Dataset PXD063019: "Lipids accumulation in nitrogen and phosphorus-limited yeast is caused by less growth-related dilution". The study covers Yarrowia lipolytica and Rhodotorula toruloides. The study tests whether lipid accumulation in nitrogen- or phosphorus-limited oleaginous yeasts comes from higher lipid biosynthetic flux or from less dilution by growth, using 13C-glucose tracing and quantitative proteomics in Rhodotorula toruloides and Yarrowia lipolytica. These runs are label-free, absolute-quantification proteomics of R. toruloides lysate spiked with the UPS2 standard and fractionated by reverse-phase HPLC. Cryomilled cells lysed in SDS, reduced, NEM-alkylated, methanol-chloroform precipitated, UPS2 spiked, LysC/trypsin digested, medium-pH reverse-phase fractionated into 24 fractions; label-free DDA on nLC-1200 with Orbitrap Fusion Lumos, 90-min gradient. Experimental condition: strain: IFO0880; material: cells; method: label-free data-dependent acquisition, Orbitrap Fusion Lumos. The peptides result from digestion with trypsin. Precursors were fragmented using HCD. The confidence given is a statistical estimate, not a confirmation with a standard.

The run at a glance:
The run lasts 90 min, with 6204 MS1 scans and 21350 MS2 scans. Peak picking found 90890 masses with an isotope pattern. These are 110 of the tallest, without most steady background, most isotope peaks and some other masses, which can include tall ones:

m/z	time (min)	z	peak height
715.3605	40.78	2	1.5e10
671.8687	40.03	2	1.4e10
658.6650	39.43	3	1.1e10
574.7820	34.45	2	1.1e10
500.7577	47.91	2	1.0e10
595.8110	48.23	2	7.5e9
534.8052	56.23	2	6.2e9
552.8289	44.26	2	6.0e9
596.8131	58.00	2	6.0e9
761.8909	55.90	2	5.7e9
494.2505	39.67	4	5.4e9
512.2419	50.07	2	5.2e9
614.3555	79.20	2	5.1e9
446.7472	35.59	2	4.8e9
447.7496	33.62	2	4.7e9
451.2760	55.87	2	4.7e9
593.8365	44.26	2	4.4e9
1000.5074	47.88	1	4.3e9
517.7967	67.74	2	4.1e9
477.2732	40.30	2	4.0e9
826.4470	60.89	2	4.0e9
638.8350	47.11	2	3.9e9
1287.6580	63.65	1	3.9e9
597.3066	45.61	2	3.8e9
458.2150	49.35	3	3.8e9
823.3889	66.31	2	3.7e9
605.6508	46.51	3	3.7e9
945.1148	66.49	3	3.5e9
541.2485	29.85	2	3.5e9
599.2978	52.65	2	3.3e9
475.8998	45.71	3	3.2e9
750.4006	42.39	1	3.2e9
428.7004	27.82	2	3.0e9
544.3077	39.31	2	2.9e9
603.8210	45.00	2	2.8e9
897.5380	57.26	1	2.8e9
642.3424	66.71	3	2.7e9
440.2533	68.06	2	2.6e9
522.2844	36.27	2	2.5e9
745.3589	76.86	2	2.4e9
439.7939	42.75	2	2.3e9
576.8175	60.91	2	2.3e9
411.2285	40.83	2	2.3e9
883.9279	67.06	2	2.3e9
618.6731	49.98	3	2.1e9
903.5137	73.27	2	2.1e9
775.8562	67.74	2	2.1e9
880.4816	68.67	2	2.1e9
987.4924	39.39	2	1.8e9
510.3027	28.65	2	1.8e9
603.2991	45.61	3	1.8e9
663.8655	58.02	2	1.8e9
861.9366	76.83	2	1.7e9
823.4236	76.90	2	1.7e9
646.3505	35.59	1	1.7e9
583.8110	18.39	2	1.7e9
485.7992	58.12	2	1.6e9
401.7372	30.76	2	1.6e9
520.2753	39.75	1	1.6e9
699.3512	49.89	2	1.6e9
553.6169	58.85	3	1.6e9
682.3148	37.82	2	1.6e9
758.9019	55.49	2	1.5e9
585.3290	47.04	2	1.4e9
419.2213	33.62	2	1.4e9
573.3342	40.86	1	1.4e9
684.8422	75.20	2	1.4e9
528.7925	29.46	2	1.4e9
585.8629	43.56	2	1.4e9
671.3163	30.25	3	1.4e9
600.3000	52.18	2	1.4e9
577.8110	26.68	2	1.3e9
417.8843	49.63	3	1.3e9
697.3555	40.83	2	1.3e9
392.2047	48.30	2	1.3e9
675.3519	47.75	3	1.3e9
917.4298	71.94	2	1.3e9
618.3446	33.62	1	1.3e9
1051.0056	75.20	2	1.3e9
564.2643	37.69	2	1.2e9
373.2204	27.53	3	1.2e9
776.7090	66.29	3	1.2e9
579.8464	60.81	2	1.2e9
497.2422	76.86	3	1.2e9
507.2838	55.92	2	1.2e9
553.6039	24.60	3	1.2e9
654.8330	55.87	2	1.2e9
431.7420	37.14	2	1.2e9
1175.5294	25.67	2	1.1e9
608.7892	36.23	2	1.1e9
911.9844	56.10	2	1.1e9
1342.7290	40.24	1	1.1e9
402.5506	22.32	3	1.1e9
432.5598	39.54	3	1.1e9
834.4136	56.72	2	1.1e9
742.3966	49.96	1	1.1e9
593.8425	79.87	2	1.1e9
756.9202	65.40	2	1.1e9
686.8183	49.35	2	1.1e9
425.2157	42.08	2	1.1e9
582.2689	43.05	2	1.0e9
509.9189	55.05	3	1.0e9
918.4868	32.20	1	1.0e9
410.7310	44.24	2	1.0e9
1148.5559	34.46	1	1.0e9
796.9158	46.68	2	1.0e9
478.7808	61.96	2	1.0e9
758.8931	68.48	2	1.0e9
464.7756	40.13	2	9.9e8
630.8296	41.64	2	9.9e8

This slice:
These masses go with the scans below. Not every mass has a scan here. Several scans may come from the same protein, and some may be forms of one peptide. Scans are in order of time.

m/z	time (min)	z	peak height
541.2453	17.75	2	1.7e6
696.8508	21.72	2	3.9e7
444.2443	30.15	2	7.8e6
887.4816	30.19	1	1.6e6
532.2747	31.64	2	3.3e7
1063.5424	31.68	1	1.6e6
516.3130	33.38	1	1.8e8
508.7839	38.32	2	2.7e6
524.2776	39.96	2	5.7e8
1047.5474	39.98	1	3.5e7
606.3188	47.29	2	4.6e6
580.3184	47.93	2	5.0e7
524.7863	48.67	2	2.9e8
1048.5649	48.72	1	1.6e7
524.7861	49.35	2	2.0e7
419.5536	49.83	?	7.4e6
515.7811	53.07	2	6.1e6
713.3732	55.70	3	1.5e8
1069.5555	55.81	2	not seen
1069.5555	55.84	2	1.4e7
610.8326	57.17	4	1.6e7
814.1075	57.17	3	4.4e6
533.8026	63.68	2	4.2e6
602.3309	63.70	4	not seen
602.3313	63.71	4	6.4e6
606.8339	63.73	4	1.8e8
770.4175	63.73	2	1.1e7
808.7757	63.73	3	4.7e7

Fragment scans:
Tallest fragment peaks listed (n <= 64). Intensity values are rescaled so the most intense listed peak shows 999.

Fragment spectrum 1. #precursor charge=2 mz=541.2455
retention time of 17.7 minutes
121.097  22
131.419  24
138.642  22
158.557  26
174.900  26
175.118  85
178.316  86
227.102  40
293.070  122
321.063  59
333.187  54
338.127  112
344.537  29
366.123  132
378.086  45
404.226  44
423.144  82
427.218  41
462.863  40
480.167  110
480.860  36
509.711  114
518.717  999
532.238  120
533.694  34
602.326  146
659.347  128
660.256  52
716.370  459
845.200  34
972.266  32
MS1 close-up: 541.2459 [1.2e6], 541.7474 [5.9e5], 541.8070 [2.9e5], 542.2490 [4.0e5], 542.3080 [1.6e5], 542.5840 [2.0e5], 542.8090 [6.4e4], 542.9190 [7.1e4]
Assignment: C(nem)HGGPTASAR
ID confidence: firm, 99%
Protein: Peptidase S9, prolyl oligopeptidase (FGENESH: predicted gene_3.39, A0A0K3CAQ3)
Peak identities:
| m/z | ion |
|---|---|
| 716.370 | y8 |
| 602.326 | y6 |
| 366.123 | b2 |
| 659.347 | y7 |
| 532.238 | precursor-H2O^2 |
| 338.127 | a2 |
| 480.167 | b4 |
| 175.118 | y1 |
| 423.144 | b3 |
| 333.187 | y3 |
| 660.256 | b6-H2O |
| 404.226 | y4 |
| 427.218 | y9^2 |

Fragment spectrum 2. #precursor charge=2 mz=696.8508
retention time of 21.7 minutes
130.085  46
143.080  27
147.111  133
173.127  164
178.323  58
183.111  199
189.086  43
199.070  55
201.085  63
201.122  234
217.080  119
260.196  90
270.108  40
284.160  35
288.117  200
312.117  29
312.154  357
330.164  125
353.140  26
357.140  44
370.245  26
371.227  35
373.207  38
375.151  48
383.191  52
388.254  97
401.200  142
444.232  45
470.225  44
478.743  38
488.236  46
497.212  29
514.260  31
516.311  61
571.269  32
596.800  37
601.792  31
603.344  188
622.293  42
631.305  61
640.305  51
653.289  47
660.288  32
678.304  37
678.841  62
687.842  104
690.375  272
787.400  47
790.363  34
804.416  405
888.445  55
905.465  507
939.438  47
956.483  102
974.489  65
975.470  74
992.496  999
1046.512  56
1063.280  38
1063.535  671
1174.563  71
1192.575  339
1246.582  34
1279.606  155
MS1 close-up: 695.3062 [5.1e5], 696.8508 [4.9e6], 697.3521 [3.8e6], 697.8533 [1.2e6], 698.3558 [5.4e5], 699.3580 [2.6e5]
Assignment: LSEASTNSSQQLK
ID confidence: firm, 99%
Protein: RHTO0S06e06546g1_1 (RHTO0S_06e06546g, A0A061AX55)
Peak identities:
| m/z | ion |
|---|---|
| 992.496 | y9 |
| 1063.535 | y10 |
| 905.465 | y8 |
| 804.416 | y7 |
| 312.154 | b3-H2O |
| 1192.575 | y11 |
| 690.375 | y6 |
| 201.122 | b2 |
| 288.117 | int(SEA) |
| 183.111 | b2-H2O |
| 603.344 | y5 |
| 173.127 | a2 |
| 1279.606 | y12 |
| 401.200 | b4 |
| 147.111 | y1 |
| 330.164 | b3 |
| 217.080 | int(SE) |
| 687.842 | precursor-H2O^2 |
| 388.254 | y3 |
| 260.196 | y2 |
| 975.470 | y9-NH3 |
| 1174.563 | y11-H2O |
| 974.489 | y9-H2O |
| 201.085 | int(EA) |
| 631.305 | y12-H2O^2 |
| 516.311 | y4 |
| 1046.512 | y10-NH3 |
| 888.445 | y8-NH3 |
| 199.070 | int(SE-H2O) |
| 383.191 | b4-H2O |
| 640.305 | y12^2 |
| 375.151 | int(SEAS) |
| 488.236 | b5 |
| 130.085 | y1-NH3 |
| 444.232 | y8-H2O^2 |
| 470.225 | b5-H2O |
| 189.086 | int(ST) |
| 270.108 | int(SEA-H2O) |
| 373.207 | a4 |
| 371.227 | y3-NH3 |
| 1246.582 | b12 |
| 790.363 | b8 |
| 571.269 | b6-H2O |
| 370.245 | y3-H2O |

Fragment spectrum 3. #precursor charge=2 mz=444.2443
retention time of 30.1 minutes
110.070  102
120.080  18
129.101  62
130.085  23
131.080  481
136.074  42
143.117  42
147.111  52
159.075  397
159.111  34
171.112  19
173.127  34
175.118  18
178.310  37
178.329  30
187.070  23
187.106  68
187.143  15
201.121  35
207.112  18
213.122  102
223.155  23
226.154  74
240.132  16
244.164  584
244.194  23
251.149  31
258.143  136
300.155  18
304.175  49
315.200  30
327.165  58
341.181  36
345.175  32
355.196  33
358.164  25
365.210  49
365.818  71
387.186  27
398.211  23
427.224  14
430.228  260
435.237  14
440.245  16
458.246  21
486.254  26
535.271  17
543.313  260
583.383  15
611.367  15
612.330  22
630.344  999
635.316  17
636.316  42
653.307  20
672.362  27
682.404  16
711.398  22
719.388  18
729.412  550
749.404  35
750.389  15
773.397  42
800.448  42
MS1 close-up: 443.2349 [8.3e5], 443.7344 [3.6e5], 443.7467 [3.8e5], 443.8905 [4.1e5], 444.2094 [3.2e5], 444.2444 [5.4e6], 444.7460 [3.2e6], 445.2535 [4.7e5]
Assignment: SAVSLGEPK
ID confidence: firm, 99%
Protein: Peptidase S9, prolyl oligopeptidase (FGENESH: predicted gene_3.39, A0A0K3CAQ3)
Peak identities:
| m/z | ion |
|---|---|
| 630.344 | y6 |
| 244.164 | y2 |
| 729.412 | y7 |
| 131.080 | a2 |
| 159.075 | b2 |
| 543.313 | y5 |
| 430.228 | y4 |
| 258.143 | b3 |
| 226.154 | y2-H2O |
| 187.106 | int(VS) |
| 129.101 | y1-H2O |
| 327.165 | b4-H2O |
| 147.111 | y1 |
| 365.210 | y7^2 |
| 800.448 | y8 |
| 143.117 | int(AV-CO) |
| 201.121 | int(SL) |
| 159.111 | int(VS-CO) |
| 173.127 | int(SL-CO) |
| 355.196 | y3-H2O |
| 345.175 | b4 |
| 387.186 | int(SLGE) |
| 187.070 | int(GE) |
| 130.085 | y1-NH3 |
| 711.398 | y7-H2O |
| 612.330 | y6-H2O |
| 171.112 | int(AV) |
| 300.155 | int(LGE) |
| 440.245 | b5-H2O |
| 240.132 | b3-H2O |
| 435.237 | precursor-H2O^2 |

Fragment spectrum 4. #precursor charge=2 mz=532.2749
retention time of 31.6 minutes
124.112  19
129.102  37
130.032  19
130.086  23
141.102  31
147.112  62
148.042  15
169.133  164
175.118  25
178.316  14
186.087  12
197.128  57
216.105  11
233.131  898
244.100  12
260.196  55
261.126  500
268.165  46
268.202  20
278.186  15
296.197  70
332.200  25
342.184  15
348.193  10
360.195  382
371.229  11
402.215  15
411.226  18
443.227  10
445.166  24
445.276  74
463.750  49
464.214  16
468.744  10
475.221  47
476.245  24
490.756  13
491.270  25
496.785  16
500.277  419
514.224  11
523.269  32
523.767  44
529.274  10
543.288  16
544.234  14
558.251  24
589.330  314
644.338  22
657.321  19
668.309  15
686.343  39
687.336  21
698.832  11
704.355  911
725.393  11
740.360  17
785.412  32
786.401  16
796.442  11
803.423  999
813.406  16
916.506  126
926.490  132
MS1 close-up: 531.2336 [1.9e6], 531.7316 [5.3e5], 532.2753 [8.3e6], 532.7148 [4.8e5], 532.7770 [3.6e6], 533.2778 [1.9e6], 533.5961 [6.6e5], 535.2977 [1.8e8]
Assignment: M(ox)LVDGSGQLK
ID confidence: firm, 99%
Protein: T-complex protein 1 subunit zeta (AAT19DRAFT_10046, A0A2T0A1R3)
Peak identities:
| m/z | ion |
|---|---|
| 803.423 | y8 |
| 704.355 | y7 |
| 233.131 | a2 |
| 261.126 | b2 |
| 500.277 | precursor-CH4SO^2 |
| 360.195 | b3 |
| 589.330 | y6 |
| 916.506 | y9 |
| 445.276 | y4 |
| 296.197 | b3-CH4SO |
| 147.112 | y1 |
| 197.128 | b2-CH4SO |
| 260.196 | y2 |
| 475.221 | b4 |
| 523.767 | precursor-NH3^2 |
| 686.343 | y7-H2O |
| 129.102 | y1-H2O |
| 523.269 | precursor-H2O^2 |
| 785.412 | y8-H2O |
| 332.200 | a3 |
| 130.086 | y1-NH3 |
| 687.336 | y7-NH3 |
| 411.226 | b4-CH4SO |
| 740.360 | b8-CH4SO |
| 786.401 | y8-NH3 |
| 342.184 | b3-H2O |
| 402.215 | y8^2 |
| 186.087 | int(GQ) |
| 371.229 | y3-NH3 |

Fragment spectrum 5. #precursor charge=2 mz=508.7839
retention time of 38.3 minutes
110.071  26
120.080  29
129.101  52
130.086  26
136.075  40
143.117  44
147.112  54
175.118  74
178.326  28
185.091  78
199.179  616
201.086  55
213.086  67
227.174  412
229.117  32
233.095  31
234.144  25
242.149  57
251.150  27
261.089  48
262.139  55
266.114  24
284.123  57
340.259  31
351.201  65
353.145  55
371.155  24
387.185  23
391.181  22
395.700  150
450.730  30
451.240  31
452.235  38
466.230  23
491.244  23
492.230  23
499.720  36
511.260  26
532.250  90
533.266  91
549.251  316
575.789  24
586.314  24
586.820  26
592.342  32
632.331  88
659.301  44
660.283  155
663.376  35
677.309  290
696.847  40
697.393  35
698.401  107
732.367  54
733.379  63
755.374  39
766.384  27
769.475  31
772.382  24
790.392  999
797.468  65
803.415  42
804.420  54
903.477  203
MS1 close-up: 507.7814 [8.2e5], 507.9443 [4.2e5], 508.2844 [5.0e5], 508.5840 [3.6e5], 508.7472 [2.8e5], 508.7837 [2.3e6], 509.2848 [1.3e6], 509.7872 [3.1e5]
Assignment: LLLQGTEDK
ID confidence: firm, 99%
Protein: Peptidase S9, prolyl oligopeptidase (FGENESH: predicted gene_3.39, A0A0K3CAQ3)
Peak identities:
| m/z | ion |
|---|---|
| 790.392 | y7 |
| 199.179 | a2 |
| 227.174 | b2 |
| 549.251 | y5 |
| 677.309 | y6 |
| 903.477 | y8 |
| 660.283 | y6-NH3 |
| 395.700 | y7^2 |
| 242.149 | int(LQ) |
| 262.139 | y2 |
| 147.112 | y1 |
| 129.101 | y1-H2O |
| 659.301 | y6-H2O |
| 340.259 | b3 |
| 130.086 | y1-NH3 |
| 772.382 | y7-H2O |
| 492.230 | y4 |
| 387.185 | y7-NH3^2 |
| 391.181 | y3 |

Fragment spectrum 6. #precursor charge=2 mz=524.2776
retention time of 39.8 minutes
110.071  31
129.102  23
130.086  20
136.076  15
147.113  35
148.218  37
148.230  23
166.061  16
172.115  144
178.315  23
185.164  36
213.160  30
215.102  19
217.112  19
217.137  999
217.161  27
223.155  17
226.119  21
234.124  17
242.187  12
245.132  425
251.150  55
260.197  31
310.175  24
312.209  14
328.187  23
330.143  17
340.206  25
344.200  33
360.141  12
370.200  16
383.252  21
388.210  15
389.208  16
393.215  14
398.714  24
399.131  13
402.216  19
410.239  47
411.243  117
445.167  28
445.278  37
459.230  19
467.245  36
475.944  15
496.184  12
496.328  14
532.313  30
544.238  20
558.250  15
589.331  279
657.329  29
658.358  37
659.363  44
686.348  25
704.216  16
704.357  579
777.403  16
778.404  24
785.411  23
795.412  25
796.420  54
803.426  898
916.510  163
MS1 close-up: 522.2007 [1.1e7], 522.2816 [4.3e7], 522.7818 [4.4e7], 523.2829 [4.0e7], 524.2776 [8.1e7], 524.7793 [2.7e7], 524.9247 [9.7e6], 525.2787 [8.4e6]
Compared with scan 4, the neutral mass is about 15.99 Da lighter. The peaks in common include scan 4's y1, y2, y4, y6, y7, y8, y8^2 and y9. Moved by the same mass: that scan's b2 to 245.132, b3 to 344.200, b4 to 459.230.
Assignment: MLVDGSGQLK
ID confidence: firm, 99%
Protein: T-complex protein 1 subunit zeta (AAT19DRAFT_10046, A0A2T0A1R3)
Peak identities:
| m/z | ion |
|---|---|
| 217.137 | a2 |
| 803.426 | y8 |
| 704.357 | y7 |
| 245.132 | b2 |
| 589.331 | y6 |
| 916.510 | y9 |
| 445.278 | y4 |
| 185.164 | int(LV-CO) |
| 147.113 | y1 |
| 344.200 | b3 |
| 260.197 | y2 |
| 213.160 | int(LV) |
| 532.313 | y5 |
| 686.348 | y7-H2O |
| 328.187 | int(LVD) |
| 129.102 | y1-H2O |
| 785.411 | y8-H2O |
| 130.086 | y1-NH3 |
| 459.230 | b4 |
| 215.102 | int(VD) |
| 402.216 | y8^2 |
| 330.143 | int(GSGQ) |
| 393.215 | y8-H2O^2 |
| 242.187 | y2-H2O |

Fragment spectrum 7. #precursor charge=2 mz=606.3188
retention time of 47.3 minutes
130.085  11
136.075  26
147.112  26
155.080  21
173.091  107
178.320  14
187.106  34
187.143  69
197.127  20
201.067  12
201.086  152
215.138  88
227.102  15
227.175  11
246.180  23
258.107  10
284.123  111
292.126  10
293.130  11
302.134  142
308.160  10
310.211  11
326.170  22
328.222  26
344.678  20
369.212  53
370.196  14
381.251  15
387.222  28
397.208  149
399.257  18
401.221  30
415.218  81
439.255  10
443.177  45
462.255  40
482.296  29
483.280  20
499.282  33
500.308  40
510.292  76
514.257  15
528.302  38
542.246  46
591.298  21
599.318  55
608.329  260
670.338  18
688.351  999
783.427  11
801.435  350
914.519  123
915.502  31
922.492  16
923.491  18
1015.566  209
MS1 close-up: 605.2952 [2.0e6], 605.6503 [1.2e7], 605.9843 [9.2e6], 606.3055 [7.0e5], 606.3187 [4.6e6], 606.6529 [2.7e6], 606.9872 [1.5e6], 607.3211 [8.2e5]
Assignment: no reliable match

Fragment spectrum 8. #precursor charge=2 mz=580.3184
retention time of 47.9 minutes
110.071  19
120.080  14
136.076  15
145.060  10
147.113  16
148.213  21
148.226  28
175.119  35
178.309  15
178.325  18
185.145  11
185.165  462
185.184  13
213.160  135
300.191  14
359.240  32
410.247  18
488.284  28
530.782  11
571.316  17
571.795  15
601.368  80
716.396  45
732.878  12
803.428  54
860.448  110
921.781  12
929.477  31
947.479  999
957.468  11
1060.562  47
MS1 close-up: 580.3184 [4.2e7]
Assignment: VISGSDLELAR
ID confidence: firm, 99%
Protein: General stress protein FMN-binding split barrel domain-containing protein (AAT19DRAFT_13321, A0A2T0AE66)
Peak identities:
| m/z | ion |
|---|---|
| 947.479 | y9 |
| 185.165 | a2 |
| 213.160 | b2 |
| 860.448 | y8 |
| 601.368 | y5 |
| 803.428 | y7 |
| 1060.562 | y10 |
| 716.396 | y6 |
| 175.119 | y1 |
| 359.240 | y3 |
| 929.477 | y9-H2O |
| 488.284 | y4 |
| 571.316 | precursor-H2O^2 |
| 300.191 | b3 |
| 530.782 | y10^2 |
| 145.060 | int(SG) |

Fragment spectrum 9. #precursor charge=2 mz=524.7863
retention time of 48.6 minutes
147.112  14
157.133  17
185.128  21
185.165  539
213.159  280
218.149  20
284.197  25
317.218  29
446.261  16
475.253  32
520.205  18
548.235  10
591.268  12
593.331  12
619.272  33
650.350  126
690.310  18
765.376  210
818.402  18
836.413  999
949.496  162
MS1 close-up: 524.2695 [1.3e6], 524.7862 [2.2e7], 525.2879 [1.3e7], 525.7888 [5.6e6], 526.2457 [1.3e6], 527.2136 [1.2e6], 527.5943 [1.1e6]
Assignment: VLADGFEVAK
ID confidence: firm, 99%
Protein: T-complex protein 1 subunit zeta (AAT19DRAFT_10046, A0A2T0A1R3)
Peak identities:
| m/z | ion |
|---|---|
| 836.413 | y8 |
| 185.165 | a2 |
| 213.159 | b2 |
| 765.376 | y7 |
| 949.496 | y9 |
| 650.350 | y6 |
| 475.253 | y9^2 |
| 317.218 | y3 |
| 284.197 | b3 |
| 185.128 | int(LA) |
| 218.149 | y2 |
| 818.402 | y8-H2O |
| 157.133 | int(LA-CO) |
| 446.261 | y4 |
| 147.112 | y1 |
| 593.331 | y5 |

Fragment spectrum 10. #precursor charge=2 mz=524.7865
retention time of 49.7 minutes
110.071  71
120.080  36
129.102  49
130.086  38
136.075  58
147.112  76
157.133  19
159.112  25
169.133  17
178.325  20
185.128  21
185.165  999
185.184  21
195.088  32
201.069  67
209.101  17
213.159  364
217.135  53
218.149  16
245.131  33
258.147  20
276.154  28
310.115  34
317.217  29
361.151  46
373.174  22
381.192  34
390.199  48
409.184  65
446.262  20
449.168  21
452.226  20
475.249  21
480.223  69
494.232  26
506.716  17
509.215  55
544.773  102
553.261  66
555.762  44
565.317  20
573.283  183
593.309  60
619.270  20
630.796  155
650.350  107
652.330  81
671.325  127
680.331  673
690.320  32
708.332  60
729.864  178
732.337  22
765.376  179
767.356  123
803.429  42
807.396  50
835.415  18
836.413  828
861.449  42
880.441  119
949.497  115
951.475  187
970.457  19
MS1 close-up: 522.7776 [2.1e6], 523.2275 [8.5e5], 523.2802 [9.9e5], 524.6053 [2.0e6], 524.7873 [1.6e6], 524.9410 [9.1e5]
Same precursor as scan 9. Recurring here: that scan's y2, y3, y4, y6, y7, y8, y9 and y9^2.
Assignment: VLADGFEVAK
ID confidence: firm, 99%
Protein: T-complex protein 1 subunit zeta (AAT19DRAFT_10046, A0A2T0A1R3)
Peak identities:
| m/z | ion |
|---|---|
| 185.165 | a2 |
| 836.413 | y8 |
| 213.159 | b2 |
| 765.376 | y7 |
| 949.497 | y9 |
| 650.350 | y6 |
| 147.112 | y1 |
| 129.102 | y1-H2O |
| 130.086 | y1-NH3 |
| 120.080 | imm(F) |
| 317.217 | y3 |
| 449.168 | int(DGFE) |
| 475.249 | y9^2 |
| 185.128 | int(LA) |
| 446.262 | y4 |
| 157.133 | int(LA-CO) |
| 218.149 | y2 |
Further peaks fit a co-eluting peptide: LVVDGHAIDVYNEK (3+, m/z 524.61): y2 276.154, y3 390.199, y4 553.261, y5 652.330, y6 767.356, y7 880.441, y8 951.475

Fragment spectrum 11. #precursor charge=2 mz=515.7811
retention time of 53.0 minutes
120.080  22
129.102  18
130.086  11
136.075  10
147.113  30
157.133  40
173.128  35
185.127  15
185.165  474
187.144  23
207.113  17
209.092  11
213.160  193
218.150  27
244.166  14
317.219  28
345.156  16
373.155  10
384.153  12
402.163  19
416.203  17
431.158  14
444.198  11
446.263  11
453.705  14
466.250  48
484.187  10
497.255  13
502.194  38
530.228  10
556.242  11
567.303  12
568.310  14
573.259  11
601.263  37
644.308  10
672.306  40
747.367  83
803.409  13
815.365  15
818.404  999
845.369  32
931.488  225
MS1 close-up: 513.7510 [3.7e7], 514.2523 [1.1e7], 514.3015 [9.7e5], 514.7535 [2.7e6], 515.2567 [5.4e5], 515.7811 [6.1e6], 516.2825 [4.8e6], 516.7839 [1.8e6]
Against scan 9, this peptide measures about 18.01 Da lighter. Shared peaks include that scan's b2, y1, y2, y3 and y4. Shifted by that mass, divided by the ion's charge: that scan's y7 to 747.367, y8 to 818.404, y9 to 931.488, y9^2 to 466.250.
Assignment: VLAD(-h2o)GFEVAK
ID confidence: fair, 80%
Protein: T-complex protein 1 subunit zeta (AAT19DRAFT_10046, A0A2T0A1R3), if the peptide is right
Peak identities:
| m/z | ion |
|---|---|
| 818.404 | y8 |
| 185.165 | a2 |
| 931.488 | y9 |
| 213.160 | b2 |
| 747.367 | y7 |
| 466.250 | y9^2 |
| 157.133 | int(LA-CO) |
| 147.113 | y1 |
| 317.219 | y3 |
| 218.150 | y2 |
| 120.080 | imm(F) |
| 129.102 | y1-H2O |
| 185.127 | int(LA) |
| 431.158 | int(D(-h2o)GFE) |
| 446.263 | y4 |
| 130.086 | y1-NH3 |

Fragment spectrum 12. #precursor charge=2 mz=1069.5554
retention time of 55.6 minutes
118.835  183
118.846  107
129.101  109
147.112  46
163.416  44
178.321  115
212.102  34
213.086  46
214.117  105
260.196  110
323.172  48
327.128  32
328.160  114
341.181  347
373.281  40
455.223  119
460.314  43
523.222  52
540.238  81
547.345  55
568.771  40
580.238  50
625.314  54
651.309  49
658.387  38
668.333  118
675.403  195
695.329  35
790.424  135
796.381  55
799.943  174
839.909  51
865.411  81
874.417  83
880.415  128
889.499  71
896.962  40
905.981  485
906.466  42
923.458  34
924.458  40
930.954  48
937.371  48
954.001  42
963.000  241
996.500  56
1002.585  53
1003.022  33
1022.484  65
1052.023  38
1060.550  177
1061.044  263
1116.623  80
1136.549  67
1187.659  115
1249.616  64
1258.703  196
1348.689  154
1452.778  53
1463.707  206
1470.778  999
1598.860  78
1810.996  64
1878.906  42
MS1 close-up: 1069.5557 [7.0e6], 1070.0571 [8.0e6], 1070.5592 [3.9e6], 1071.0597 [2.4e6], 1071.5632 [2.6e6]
Assignment: VNNPDKPDAANLVDQSSILK
ID confidence: firm, 99%
Protein: Peptidase S9, prolyl oligopeptidase (FGENESH: predicted gene_3.39, A0A0K3CAQ3)
Peak identities:
| m/z | ion |
|---|---|
| 1470.778 | y14 |
| 905.981 | y17^2 |
| 341.181 | int(PDK) |
| 1061.044 | precursor-NH3^2 |
| 963.000 | y18^2 |
| 1463.707 | b14 |
| 1258.703 | y12 |
| 675.403 | y6 |
| 1060.550 | precursor-H2O^2 |
| 799.943 | y15^2 |
| 1348.689 | b13 |
| 790.424 | y7 |
| 880.415 | b8 |
| 455.223 | int(NPDK) |
| 668.333 | b6 |
| 1187.659 | y11 |
| 328.160 | b3 |
| 260.196 | y2 |
| 129.101 | y1-H2O |
| 214.117 | b2 |
| 874.417 | b17-H2O^2 |
| 540.238 | b5 |
| 1116.623 | y10 |
| 1598.860 | y15 |
| 889.499 | y8 |
| 1136.549 | b11 |
| 1022.484 | b10 |
| 1249.616 | b12 |
| 996.500 | b19^2 |
| 796.381 | b15^2 |
| 547.345 | y5 |
| 625.314 | b12^2 |
| 1452.778 | y14-H2O |
| 1002.585 | y9 |
| 523.222 | b5-NH3 |
| 839.909 | b16^2 |
| 651.309 | b6-NH3 |
| 930.954 | b18-H2O^2 |
| 213.086 | int(PD) |
| 147.112 | y1 |
| 460.314 | y4 |
| 1878.906 | b18 |
| 954.001 | y18-H2O^2 |
| 373.281 | y3 |
| 896.962 | y17-H2O^2 |
| 568.771 | b11^2 |
| 658.387 | y6-NH3 |
| 212.102 | int(NP) |
| 327.128 | int(NPD) |

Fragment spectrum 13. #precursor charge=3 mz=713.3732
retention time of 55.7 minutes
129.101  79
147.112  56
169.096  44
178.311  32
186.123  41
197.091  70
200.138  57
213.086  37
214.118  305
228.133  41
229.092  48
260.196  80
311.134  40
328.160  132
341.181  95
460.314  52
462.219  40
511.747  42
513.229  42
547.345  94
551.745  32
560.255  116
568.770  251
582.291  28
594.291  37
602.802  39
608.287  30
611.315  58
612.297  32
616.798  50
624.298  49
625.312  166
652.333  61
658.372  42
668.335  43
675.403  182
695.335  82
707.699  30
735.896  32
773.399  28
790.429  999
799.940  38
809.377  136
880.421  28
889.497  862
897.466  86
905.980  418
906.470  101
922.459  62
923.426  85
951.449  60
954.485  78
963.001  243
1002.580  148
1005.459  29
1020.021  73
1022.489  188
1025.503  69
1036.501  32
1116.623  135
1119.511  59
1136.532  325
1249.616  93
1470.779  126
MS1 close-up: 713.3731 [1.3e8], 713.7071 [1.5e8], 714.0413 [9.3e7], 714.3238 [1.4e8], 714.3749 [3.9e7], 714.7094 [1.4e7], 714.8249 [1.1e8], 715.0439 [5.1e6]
Same neutral mass as scan 12, in a different charge state and at about the same time. Shared peaks include that scan's y7, y8, y9, y10, y14, y15^2, y17^2 and y18^2.
Assignment: VNNPDKPDAANLVDQSSILK
ID confidence: firm, 99%
Protein: Peptidase S9, prolyl oligopeptidase (FGENESH: predicted gene_3.39, A0A0K3CAQ3)
Peak identities:
| m/z | ion |
|---|---|
| 790.429 | y7 |
| 889.497 | y8 |
| 905.980 | y17^2 |
| 1136.532 | b11 |
| 214.118 | b2 |
| 568.770 | b11^2 |
| 963.001 | y18^2 |
| 1022.489 | b10 |
| 675.403 | y6 |
| 625.312 | b12^2 |
| 1002.580 | y9 |
| 1116.623 | y10 |
| 328.160 | b3 |
| 1470.779 | y14 |
| 560.255 | b11-NH3^2 |
| 341.181 | int(PDK) |
| 547.345 | y5 |
| 1249.616 | b12 |
| 897.466 | y17-NH3^2 |
| 260.196 | y2 |
| 129.101 | y1-H2O |
| 954.485 | y18-NH3^2 |
| 1020.021 | y19^2 |
| 197.091 | b2-NH3 |
| 951.449 | b9 |
| 1119.511 | b11-NH3 |
| 200.138 | int(NL-CO) |
| 147.112 | y1 |
| 460.314 | y4 |
| 616.798 | b12-NH3^2 |
| 624.298 | int(PDKPDA) |
| 229.092 | int(NN) |
| 668.335 | b6 |
| 658.372 | y6-NH3 |
| 511.747 | b10^2 |
| 186.123 | a2 |
| 228.133 | int(NL) |
| 311.134 | b3-NH3 |
| 799.940 | y15^2 |
| 213.086 | int(PD) |
| 735.896 | y14^2 |
| 707.699 | precursor-NH3^3 |
| 1005.459 | b10-NH3 |
| 773.399 | y7-NH3 |
| 582.291 | int(PDAANL) |
| 880.421 | b8 |

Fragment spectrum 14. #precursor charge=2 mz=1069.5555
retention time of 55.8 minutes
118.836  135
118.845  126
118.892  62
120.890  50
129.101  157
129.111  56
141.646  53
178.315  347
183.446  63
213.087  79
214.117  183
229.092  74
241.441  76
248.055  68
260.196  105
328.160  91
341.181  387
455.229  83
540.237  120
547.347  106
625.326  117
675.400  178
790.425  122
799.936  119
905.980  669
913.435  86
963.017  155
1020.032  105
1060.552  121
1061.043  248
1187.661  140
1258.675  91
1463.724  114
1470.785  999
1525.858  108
Same precursor as scan 12 and at about the same time. The peaks in common include that scan's y5, y6, y7, y11, y14, y15^2, y17^2 and y18^2.
Assignment: VNNPDKPDAANLVDQSSILK
ID confidence: firm, 99%
Protein: Peptidase S9, prolyl oligopeptidase (FGENESH: predicted gene_3.39, A0A0K3CAQ3)
Peak identities:
| m/z | ion |
|---|---|
| 1470.785 | y14 |
| 905.980 | y17^2 |
| 341.181 | int(PDK) |
| 1061.043 | precursor-NH3^2 |
| 214.117 | b2 |
| 675.400 | y6 |
| 129.101 | y1-H2O |
| 963.017 | y18^2 |
| 1187.661 | y11 |
| 790.425 | y7 |
| 1060.552 | precursor-H2O^2 |
| 540.237 | b5 |
| 799.936 | y15^2 |
| 1463.724 | b14 |
| 547.347 | y5 |
| 260.196 | y2 |
| 1020.032 | y19^2 |
| 328.160 | b3 |
| 213.087 | int(PD) |
| 229.092 | int(NN) |

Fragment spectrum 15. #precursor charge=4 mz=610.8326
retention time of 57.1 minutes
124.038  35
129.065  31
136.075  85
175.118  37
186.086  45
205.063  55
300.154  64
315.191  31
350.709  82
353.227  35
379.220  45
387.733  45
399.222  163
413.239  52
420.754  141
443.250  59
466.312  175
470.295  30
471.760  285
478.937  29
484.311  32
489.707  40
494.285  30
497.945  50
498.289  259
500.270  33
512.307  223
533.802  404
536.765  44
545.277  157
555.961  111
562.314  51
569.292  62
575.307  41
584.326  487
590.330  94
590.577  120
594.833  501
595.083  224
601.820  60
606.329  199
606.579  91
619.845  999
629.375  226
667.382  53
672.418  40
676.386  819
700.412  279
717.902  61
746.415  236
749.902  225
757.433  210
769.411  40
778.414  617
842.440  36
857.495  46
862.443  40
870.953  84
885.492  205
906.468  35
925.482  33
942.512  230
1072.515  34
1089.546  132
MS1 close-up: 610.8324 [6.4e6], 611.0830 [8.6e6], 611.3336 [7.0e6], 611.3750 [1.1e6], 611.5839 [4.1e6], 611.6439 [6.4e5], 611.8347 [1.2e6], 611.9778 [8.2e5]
Assignment: RPVIYAGQGM(ox)LATPEGPELLRR
ID confidence: firm, 99%
Protein: Acetolactate synthase (FGENESH: predicted gene_7.528, A0A0K3CI38)
Peak identities:
| m/z | ion |
|---|---|
| 619.845 | y11^2 |
| 676.386 | y12^2 |
| 778.414 | y14^2 |
| 594.833 | precursor-CH4SO^4 |
| 584.326 | y10^2 |
| 533.802 | y9^2 |
| 471.760 | b9^2 |
| 700.412 | b6 |
| 746.415 | y14-CH4SO^2 |
| 942.512 | b9 |
| 629.375 | b5 |
| 749.902 | y13^2 |
| 595.083 | precursor-CH4SO^4+i |
| 757.433 | b7 |
| 885.492 | b8 |
| 606.329 | precursor-H2O^4 |
| 466.312 | b4 |
| 545.277 | b10^2 |
| 420.754 | y7^2 |
| 1089.546 | b10 |
| 606.579 | precursor-NH3^4 |
| 136.075 | imm(Y) |
| 870.953 | y16^2 |
| 350.709 | b6^2 |
| 717.902 | y13-CH4SO^2 |
| 601.820 | b11^2 |
| 443.250 | b8^2 |
| 205.063 | int(GM(ox)) |
| 667.382 | y12-H2O^2 |
| 857.495 | a8 |
| 379.220 | b7^2 |
| 186.086 | int(GQ) |
| 536.765 | b10-NH3^2 |
| 769.411 | y14-H2O^2 |
| 672.418 | a6 |
| 862.443 | y16-NH3^2 |
| 175.118 | y1 |
| 842.440 | y15^2 |
| 353.227 | b3 |
| 906.468 | y17^2 |
| 1072.515 | b10-NH3 |
| 925.482 | b9-NH3 |
| 500.270 | y13^3 |
| 315.191 | b5^2 |
| 129.065 | int(AG) |

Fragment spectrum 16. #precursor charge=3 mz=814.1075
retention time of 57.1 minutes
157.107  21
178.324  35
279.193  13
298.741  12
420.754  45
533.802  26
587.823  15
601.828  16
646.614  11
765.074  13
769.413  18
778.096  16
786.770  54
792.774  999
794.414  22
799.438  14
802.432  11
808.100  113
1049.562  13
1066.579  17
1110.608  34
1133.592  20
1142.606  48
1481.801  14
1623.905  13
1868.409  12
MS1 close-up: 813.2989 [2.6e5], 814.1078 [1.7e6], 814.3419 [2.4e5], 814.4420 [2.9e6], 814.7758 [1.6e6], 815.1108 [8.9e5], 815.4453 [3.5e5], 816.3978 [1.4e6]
Same neutral mass as scan 15, at another charge and at about the same time. The peaks in common include scan 15's b11^2, y7^2 and y9^2.
Assignment: RPVIYAGQGM(ox)LATPEGPELLRR
ID confidence: good, 90%
Protein: Acetolactate synthase (FGENESH: predicted gene_7.528, A0A0K3CI38)
Peak identities:
| m/z | ion |
|---|---|
| 792.774 | precursor-CH4SO^3 |
| 808.100 | precursor-H2O^3 |
| 1142.606 | y21^2 |
| 420.754 | y7^2 |
| 1110.608 | y21-CH4SO^2 |
| 533.802 | y9^2 |
| 157.107 | y1-H2O |
| 1133.592 | b21^2 |
| 769.413 | y14-H2O^2 |
| 1066.579 | y9 |
| 601.828 | b11^2 |
| 1481.801 | y13-NH3 |
| 279.193 | y4^2 |
| 1049.562 | y9-NH3 |

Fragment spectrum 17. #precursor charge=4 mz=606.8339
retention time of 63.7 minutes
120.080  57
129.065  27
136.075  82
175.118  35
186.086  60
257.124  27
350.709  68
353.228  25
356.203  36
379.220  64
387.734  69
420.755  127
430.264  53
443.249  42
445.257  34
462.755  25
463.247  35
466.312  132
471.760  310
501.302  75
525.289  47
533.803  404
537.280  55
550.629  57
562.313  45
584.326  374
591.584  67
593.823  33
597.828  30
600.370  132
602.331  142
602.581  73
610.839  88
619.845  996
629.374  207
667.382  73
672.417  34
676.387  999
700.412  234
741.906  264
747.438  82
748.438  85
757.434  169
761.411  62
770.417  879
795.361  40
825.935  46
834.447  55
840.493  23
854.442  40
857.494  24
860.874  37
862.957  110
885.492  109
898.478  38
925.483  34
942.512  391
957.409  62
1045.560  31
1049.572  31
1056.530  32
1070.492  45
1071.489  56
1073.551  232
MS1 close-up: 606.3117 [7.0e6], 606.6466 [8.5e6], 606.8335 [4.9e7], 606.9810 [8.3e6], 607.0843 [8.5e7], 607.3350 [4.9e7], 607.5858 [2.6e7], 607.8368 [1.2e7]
Relative to scan 16, the neutral mass is about 15.99 Da lighter. Recurring here: scan 16's y7^2 and y9^2. Shifted by that mass, divided by the ion's charge: that scan's b11^2 to 593.823.
Assignment: RPVIYAGQGMLATPEGPELLRR
ID confidence: firm, 99%
Protein: Acetolactate synthase (FGENESH: predicted gene_7.528, A0A0K3CI38)
Peak identities:
| m/z | ion |
|---|---|
| 676.387 | y12^2 |
| 619.845 | y11^2 |
| 770.417 | y14^2 |
| 533.803 | y9^2 |
| 942.512 | b9 |
| 584.326 | y10^2 |
| 471.760 | b9^2 |
| 741.906 | y13^2 |
| 700.412 | b6 |
| 1073.551 | b10 |
| 629.374 | b5 |
| 757.434 | b7 |
| 602.331 | precursor-H2O^4 |
| 466.312 | b4 |
| 420.755 | y7^2 |
| 862.957 | y16^2 |
| 885.492 | b8 |
| 610.839 | y11-H2O^2 |
| 136.075 | imm(Y) |
| 602.581 | precursor-NH3^4 |
| 667.382 | y12-H2O^2 |
| 350.709 | b6^2 |
| 379.220 | b7^2 |
| 761.411 | y14-H2O^2 |
| 186.086 | int(GQ) |
| 537.280 | b10^2 |
| 834.447 | y15^2 |
| 525.289 | y9-NH3^2 |
| 825.935 | y15-NH3^2 |
| 443.249 | b8^2 |
| 854.442 | y16-NH3^2 |
| 898.478 | y17^2 |
| 356.203 | y9^3 |
| 463.247 | b9-NH3^2 |
| 175.118 | y1 |
| 925.483 | b9-NH3 |
| 672.417 | a6 |
| 593.823 | b11^2 |
| 1056.530 | b10-NH3 |
| 1045.560 | a10 |
| 1049.572 | y9-NH3 |
| 257.124 | int(AGQ) |
| 129.065 | int(AG) |
| 353.228 | b3 |
| 462.755 | b9-H2O^2 |
| 857.494 | a8 |
Further peaks fit a co-eluting peptide: SETMHGVTNLFVAPSVK (3+, m/z 606.31): y4 430.264, y5 501.302, y6 600.370, y7 747.438, b9 957.409, b10 1070.492

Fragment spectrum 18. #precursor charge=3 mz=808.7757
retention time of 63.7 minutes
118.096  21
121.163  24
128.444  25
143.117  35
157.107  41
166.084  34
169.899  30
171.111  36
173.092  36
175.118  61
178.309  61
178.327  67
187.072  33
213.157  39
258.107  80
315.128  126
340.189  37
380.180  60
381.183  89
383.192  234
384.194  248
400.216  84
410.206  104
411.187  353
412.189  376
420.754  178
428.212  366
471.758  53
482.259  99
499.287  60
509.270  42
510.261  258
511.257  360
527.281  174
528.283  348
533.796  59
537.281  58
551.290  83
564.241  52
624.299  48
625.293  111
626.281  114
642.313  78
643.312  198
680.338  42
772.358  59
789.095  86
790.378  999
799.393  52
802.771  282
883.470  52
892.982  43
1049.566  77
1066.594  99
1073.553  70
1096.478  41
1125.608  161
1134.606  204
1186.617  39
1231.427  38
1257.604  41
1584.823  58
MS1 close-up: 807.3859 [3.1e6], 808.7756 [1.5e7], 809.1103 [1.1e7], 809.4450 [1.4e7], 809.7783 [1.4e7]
The same neutral mass as scan 17, in a different charge state and at about the same time. Recurring here: that scan's b9^2, b10, b10^2, y1, y7^2 and y9^2.
Assignment: RPVIYAGQGMLATPEGPELLRR
ID confidence: good, 90%
Protein: Acetolactate synthase (FGENESH: predicted gene_7.528, A0A0K3CI38)
Peak identities:
| m/z | ion |
|---|---|
| 528.283 | b10-H2O^2 |
| 802.771 | precursor-H2O^3 |
| 1134.606 | y21^2 |
| 420.754 | y7^2 |
| 1125.608 | b21^2 |
| 1066.594 | y9 |
| 1049.566 | y9-NH3 |
| 1073.553 | b10 |
| 175.118 | y1 |
| 533.796 | y9^2 |
| 537.281 | b10^2 |
| 1584.823 | b15 |
| 471.758 | b9^2 |
| 157.107 | y1-H2O |
| 1186.617 | b11 |

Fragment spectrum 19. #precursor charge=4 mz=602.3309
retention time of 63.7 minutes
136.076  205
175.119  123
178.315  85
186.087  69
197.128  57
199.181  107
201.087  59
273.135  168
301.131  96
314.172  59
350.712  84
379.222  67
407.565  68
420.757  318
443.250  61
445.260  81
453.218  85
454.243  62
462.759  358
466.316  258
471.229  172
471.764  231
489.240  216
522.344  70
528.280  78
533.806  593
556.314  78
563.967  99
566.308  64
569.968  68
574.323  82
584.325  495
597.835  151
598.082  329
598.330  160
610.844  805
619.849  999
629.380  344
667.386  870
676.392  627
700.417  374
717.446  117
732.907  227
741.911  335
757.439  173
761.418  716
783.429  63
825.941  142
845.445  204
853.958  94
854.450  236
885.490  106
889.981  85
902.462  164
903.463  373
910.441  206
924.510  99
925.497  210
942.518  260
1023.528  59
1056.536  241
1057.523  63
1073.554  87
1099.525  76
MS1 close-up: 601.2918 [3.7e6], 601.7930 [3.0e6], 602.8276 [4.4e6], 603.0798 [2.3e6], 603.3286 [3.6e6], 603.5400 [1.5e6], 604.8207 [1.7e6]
Assignment: RPVIYAGQGMLAT(-h2o)PEGPELLRR
ID confidence: tentative, 40%
Protein: Acetolactate synthase (FGENESH: predicted gene_7.528, A0A0K3CI38), if the peptide is right
Peak identities:
| m/z | ion |
|---|---|
| 667.386 | y12^2 |
| 610.844 | y11^2 |
| 761.418 | y14^2 |
| 533.806 | y9^2 |
| 700.417 | b6 |
| 462.759 | b9-H2O^2 |
| 629.380 | b5 |
| 598.082 | precursor-NH3^4 |
| 420.757 | y7^2 |
| 942.518 | b9 |
| 466.316 | b4 |
| 1056.536 | b10-NH3 |
| 471.764 | b9^2 |
| 732.907 | y13^2 |
| 925.497 | b9-NH3 |
| 136.076 | imm(Y) |
| 845.445 | y16-NH3^2 |
| 757.439 | b7 |
| 598.330 | precursor-NH3^4+i |
| 597.835 | precursor-H2O^4 |
| 175.119 | y1 |
| 885.490 | b8 |
| 924.510 | b9-H2O |
| 853.958 | y16^2 |
| 1073.554 | b10 |
| 350.712 | b6^2 |
| 445.260 | y12^3 |
| 528.280 | b10-H2O^2 |
| 186.087 | int(GQ) |
| 407.565 | y11^3 |
| 379.222 | b7^2 |
| 443.250 | b8^2 |
| 197.128 | int(PV) |

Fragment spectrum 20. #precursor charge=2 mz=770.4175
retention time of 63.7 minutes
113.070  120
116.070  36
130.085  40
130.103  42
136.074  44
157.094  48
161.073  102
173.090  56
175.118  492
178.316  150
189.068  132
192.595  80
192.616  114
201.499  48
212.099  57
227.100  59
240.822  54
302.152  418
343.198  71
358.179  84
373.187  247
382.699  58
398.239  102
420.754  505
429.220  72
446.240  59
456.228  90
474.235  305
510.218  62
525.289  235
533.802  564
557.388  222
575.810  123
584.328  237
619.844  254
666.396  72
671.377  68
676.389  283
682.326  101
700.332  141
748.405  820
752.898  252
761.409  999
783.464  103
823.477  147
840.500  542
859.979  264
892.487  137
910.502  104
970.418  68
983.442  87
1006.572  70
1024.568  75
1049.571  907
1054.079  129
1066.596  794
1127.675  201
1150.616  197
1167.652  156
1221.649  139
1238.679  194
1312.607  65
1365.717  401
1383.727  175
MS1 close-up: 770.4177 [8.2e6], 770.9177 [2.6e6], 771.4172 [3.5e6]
Against scan 18, this peptide measures about 884.48 Da lighter. The two peak together, so the shorter may have broken off the longer in the ion source. Shared peaks include that scan's y1, y7^2, y9 and y9^2. Shifted by that mass: scan 18's b10 to 189.068 (b2 here), b15 to 700.332 (b7 here).
Assignment: GMLATPEGPELLRR
ID confidence: firm, 99%
Protein: Acetolactate synthase (FGENESH: predicted gene_7.528, A0A0K3CI38)
Peak identities:
| m/z | ion |
|---|---|
| 761.409 | precursor-H2O^2 |
| 1049.571 | y9-NH3 |
| 1066.596 | y9 |
| 533.802 | y9^2 |
| 840.500 | y7 |
| 420.754 | y7^2 |
| 175.118 | y1 |
| 302.152 | b3 |
| 1365.717 | b13 |
| 474.235 | b5 |
| 676.389 | y12^2 |
| 619.844 | y11^2 |
| 373.187 | b4 |
| 584.328 | y10^2 |
| 525.289 | y9-NH3^2 |
| 557.388 | y4 |
| 1150.616 | y10-NH3 |
| 1238.679 | y11 |
| 1167.652 | y10 |
| 823.477 | y7-NH3 |
| 700.332 | b7 |
| 1221.649 | y11-NH3 |
| 189.068 | b2 |
| 575.810 | y10-NH3^2 |
| 161.073 | a2 |
| 682.326 | b7-H2O |
| 456.228 | b5-H2O |
| 983.442 | b10 |
| 510.218 | int(PEGPE) |
| 227.100 | int(PE) |
| 446.240 | a5 |
| 173.090 | int(AT) |

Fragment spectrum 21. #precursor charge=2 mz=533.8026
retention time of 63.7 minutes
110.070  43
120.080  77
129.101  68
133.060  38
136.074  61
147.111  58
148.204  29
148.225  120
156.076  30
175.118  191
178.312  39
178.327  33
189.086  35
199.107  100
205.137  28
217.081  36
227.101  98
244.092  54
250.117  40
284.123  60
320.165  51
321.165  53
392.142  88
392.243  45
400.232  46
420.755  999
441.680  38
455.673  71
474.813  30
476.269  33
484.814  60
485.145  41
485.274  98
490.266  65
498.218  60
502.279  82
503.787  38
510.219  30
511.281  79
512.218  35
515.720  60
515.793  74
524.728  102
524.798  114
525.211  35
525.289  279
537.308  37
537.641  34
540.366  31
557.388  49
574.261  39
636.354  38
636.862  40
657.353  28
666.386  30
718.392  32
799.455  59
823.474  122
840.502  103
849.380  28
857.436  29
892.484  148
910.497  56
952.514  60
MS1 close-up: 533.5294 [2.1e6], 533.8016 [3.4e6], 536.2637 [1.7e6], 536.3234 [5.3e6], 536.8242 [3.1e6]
Relative to scan 20, this peptide measures about 473.23 Da lighter. Shared peaks include that scan's y1, y4, y7 and y7^2. Moved by the same mass: that scan's b7 to 227.101 (b2 here), b10 to 510.219 (b5 here), b13 to 892.484 (b8 here).
Assignment: PEGPELLRR
ID confidence: firm, 98%
Protein: Acetolactate synthase (FGENESH: predicted gene_7.528, A0A0K3CI38)
Peak identities:
| m/z | ion |
|---|---|
| 420.755 | y7^2 |
| 525.289 | precursor-NH3^2 |
| 175.118 | y1 |
| 892.484 | b8 |
| 823.474 | y7-NH3 |
| 524.798 | precursor-H2O^2 |
| 840.502 | y7 |
| 199.107 | a2 |
| 227.101 | b2 |
| 485.274 | y8^2 |
| 284.123 | b3 |
| 952.514 | y8-NH3 |
| 557.388 | y4 |
| 392.243 | y6^2 |
| 476.269 | y8-H2O^2 |
| 540.366 | y4-NH3 |
| 510.219 | b5 |

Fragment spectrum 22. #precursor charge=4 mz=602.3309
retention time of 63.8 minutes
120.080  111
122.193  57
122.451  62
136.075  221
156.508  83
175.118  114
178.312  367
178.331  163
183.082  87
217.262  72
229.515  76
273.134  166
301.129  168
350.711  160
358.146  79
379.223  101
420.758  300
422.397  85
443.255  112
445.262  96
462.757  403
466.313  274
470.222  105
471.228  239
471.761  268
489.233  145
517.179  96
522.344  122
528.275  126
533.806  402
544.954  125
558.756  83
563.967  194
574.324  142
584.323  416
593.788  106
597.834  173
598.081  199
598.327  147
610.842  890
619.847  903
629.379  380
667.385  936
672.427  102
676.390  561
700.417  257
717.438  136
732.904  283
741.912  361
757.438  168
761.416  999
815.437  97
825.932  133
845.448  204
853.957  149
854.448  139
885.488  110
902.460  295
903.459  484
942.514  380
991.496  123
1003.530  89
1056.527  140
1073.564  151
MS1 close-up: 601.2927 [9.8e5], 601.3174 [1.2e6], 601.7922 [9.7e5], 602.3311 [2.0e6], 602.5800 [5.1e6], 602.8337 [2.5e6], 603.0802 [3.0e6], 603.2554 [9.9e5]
Assignment: no confident match

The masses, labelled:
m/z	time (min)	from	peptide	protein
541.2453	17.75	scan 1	C(nem)HGGPTASAR	Peptidase S9, prolyl oligopeptidase (A0A0K3CAQ3)
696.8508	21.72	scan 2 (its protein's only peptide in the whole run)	LSEASTNSSQQLK	RHTO0S06e06546g1_1 (A0A061AX55) (rests on one peptide)
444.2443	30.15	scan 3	SAVSLGEPK	Peptidase S9, prolyl oligopeptidase (A0A0K3CAQ3)
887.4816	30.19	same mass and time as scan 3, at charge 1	SAVSLGEPK	Peptidase S9, prolyl oligopeptidase (A0A0K3CAQ3)
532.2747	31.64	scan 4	M(ox)LVDGSGQLK	T-complex protein 1 subunit zeta (A0A2T0A1R3)
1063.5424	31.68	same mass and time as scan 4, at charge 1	M(ox)LVDGSGQLK	T-complex protein 1 subunit zeta (A0A2T0A1R3)
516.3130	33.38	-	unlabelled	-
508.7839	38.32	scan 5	LLLQGTEDK	Peptidase S9, prolyl oligopeptidase (A0A0K3CAQ3)
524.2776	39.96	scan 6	MLVDGSGQLK	T-complex protein 1 subunit zeta (A0A2T0A1R3)
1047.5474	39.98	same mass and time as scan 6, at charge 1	MLVDGSGQLK	T-complex protein 1 subunit zeta (A0A2T0A1R3)
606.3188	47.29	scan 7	unlabelled	-
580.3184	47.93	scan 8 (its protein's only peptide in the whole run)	VISGSDLELAR	General stress protein FMN-binding split barrel domain-containing protein (A0A2T0AE66) (rests on one peptide)
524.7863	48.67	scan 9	VLADGFEVAK	T-complex protein 1 subunit zeta (A0A2T0A1R3)
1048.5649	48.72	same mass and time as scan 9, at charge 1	VLADGFEVAK	T-complex protein 1 subunit zeta (A0A2T0A1R3)
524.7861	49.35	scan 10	VLADGFEVAK	T-complex protein 1 subunit zeta (A0A2T0A1R3)
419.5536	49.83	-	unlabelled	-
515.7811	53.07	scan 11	VLAD(-h2o)GFEVAK (uncertain)	T-complex protein 1 subunit zeta (A0A2T0A1R3), if the peptide is right
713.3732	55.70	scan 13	VNNPDKPDAANLVDQSSILK	Peptidase S9, prolyl oligopeptidase (A0A0K3CAQ3)
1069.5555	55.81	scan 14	VNNPDKPDAANLVDQSSILK	Peptidase S9, prolyl oligopeptidase (A0A0K3CAQ3)
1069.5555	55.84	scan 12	VNNPDKPDAANLVDQSSILK	Peptidase S9, prolyl oligopeptidase (A0A0K3CAQ3)
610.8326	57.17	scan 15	RPVIYAGQGM(ox)LATPEGPELLRR	Acetolactate synthase (A0A0K3CI38)
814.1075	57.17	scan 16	RPVIYAGQGM(ox)LATPEGPELLRR	Acetolactate synthase (A0A0K3CI38)
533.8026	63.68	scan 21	PEGPELLRR	Acetolactate synthase (A0A0K3CI38)
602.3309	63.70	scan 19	RPVIYAGQGMLAT(-h2o)PEGPELLRR (only a guess)	Acetolactate synthase (A0A0K3CI38), if the peptide is right
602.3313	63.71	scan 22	unlabelled	-
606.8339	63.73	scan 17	RPVIYAGQGMLATPEGPELLRR	Acetolactate synthase (A0A0K3CI38)
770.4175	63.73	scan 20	GMLATPEGPELLRR	Acetolactate synthase (A0A0K3CI38)
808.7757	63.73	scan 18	RPVIYAGQGMLATPEGPELLRR	Acetolactate synthase (A0A0K3CI38)

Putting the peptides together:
- Scans 1, 3, 5, 12, 13 and 14: 4 peptides of Peptidase S9, prolyl oligopeptidase (FGENESH: predicted gene_3.39, A0A0K3CAQ3). These scans cover residues 24-32, 220-239, 443-452 and 586-594 of its 654 residues.
- Scans 4, 6, 9 and 10: 2 peptides of T-complex protein 1 subunit zeta (AAT19DRAFT_10046, A0A2T0A1R3). These scans cover residues 47-56 and 119-128 of its 568 residues. Scan 11 may belong here too.
- Scans 15, 16, 17, 18, 20 and 21: 3 peptides of Acetolactate synthase (FGENESH: predicted gene_7.528, A0A0K3CI38). These scans cover residues 317-338 of its 702 residues. Scan 19 may belong here too.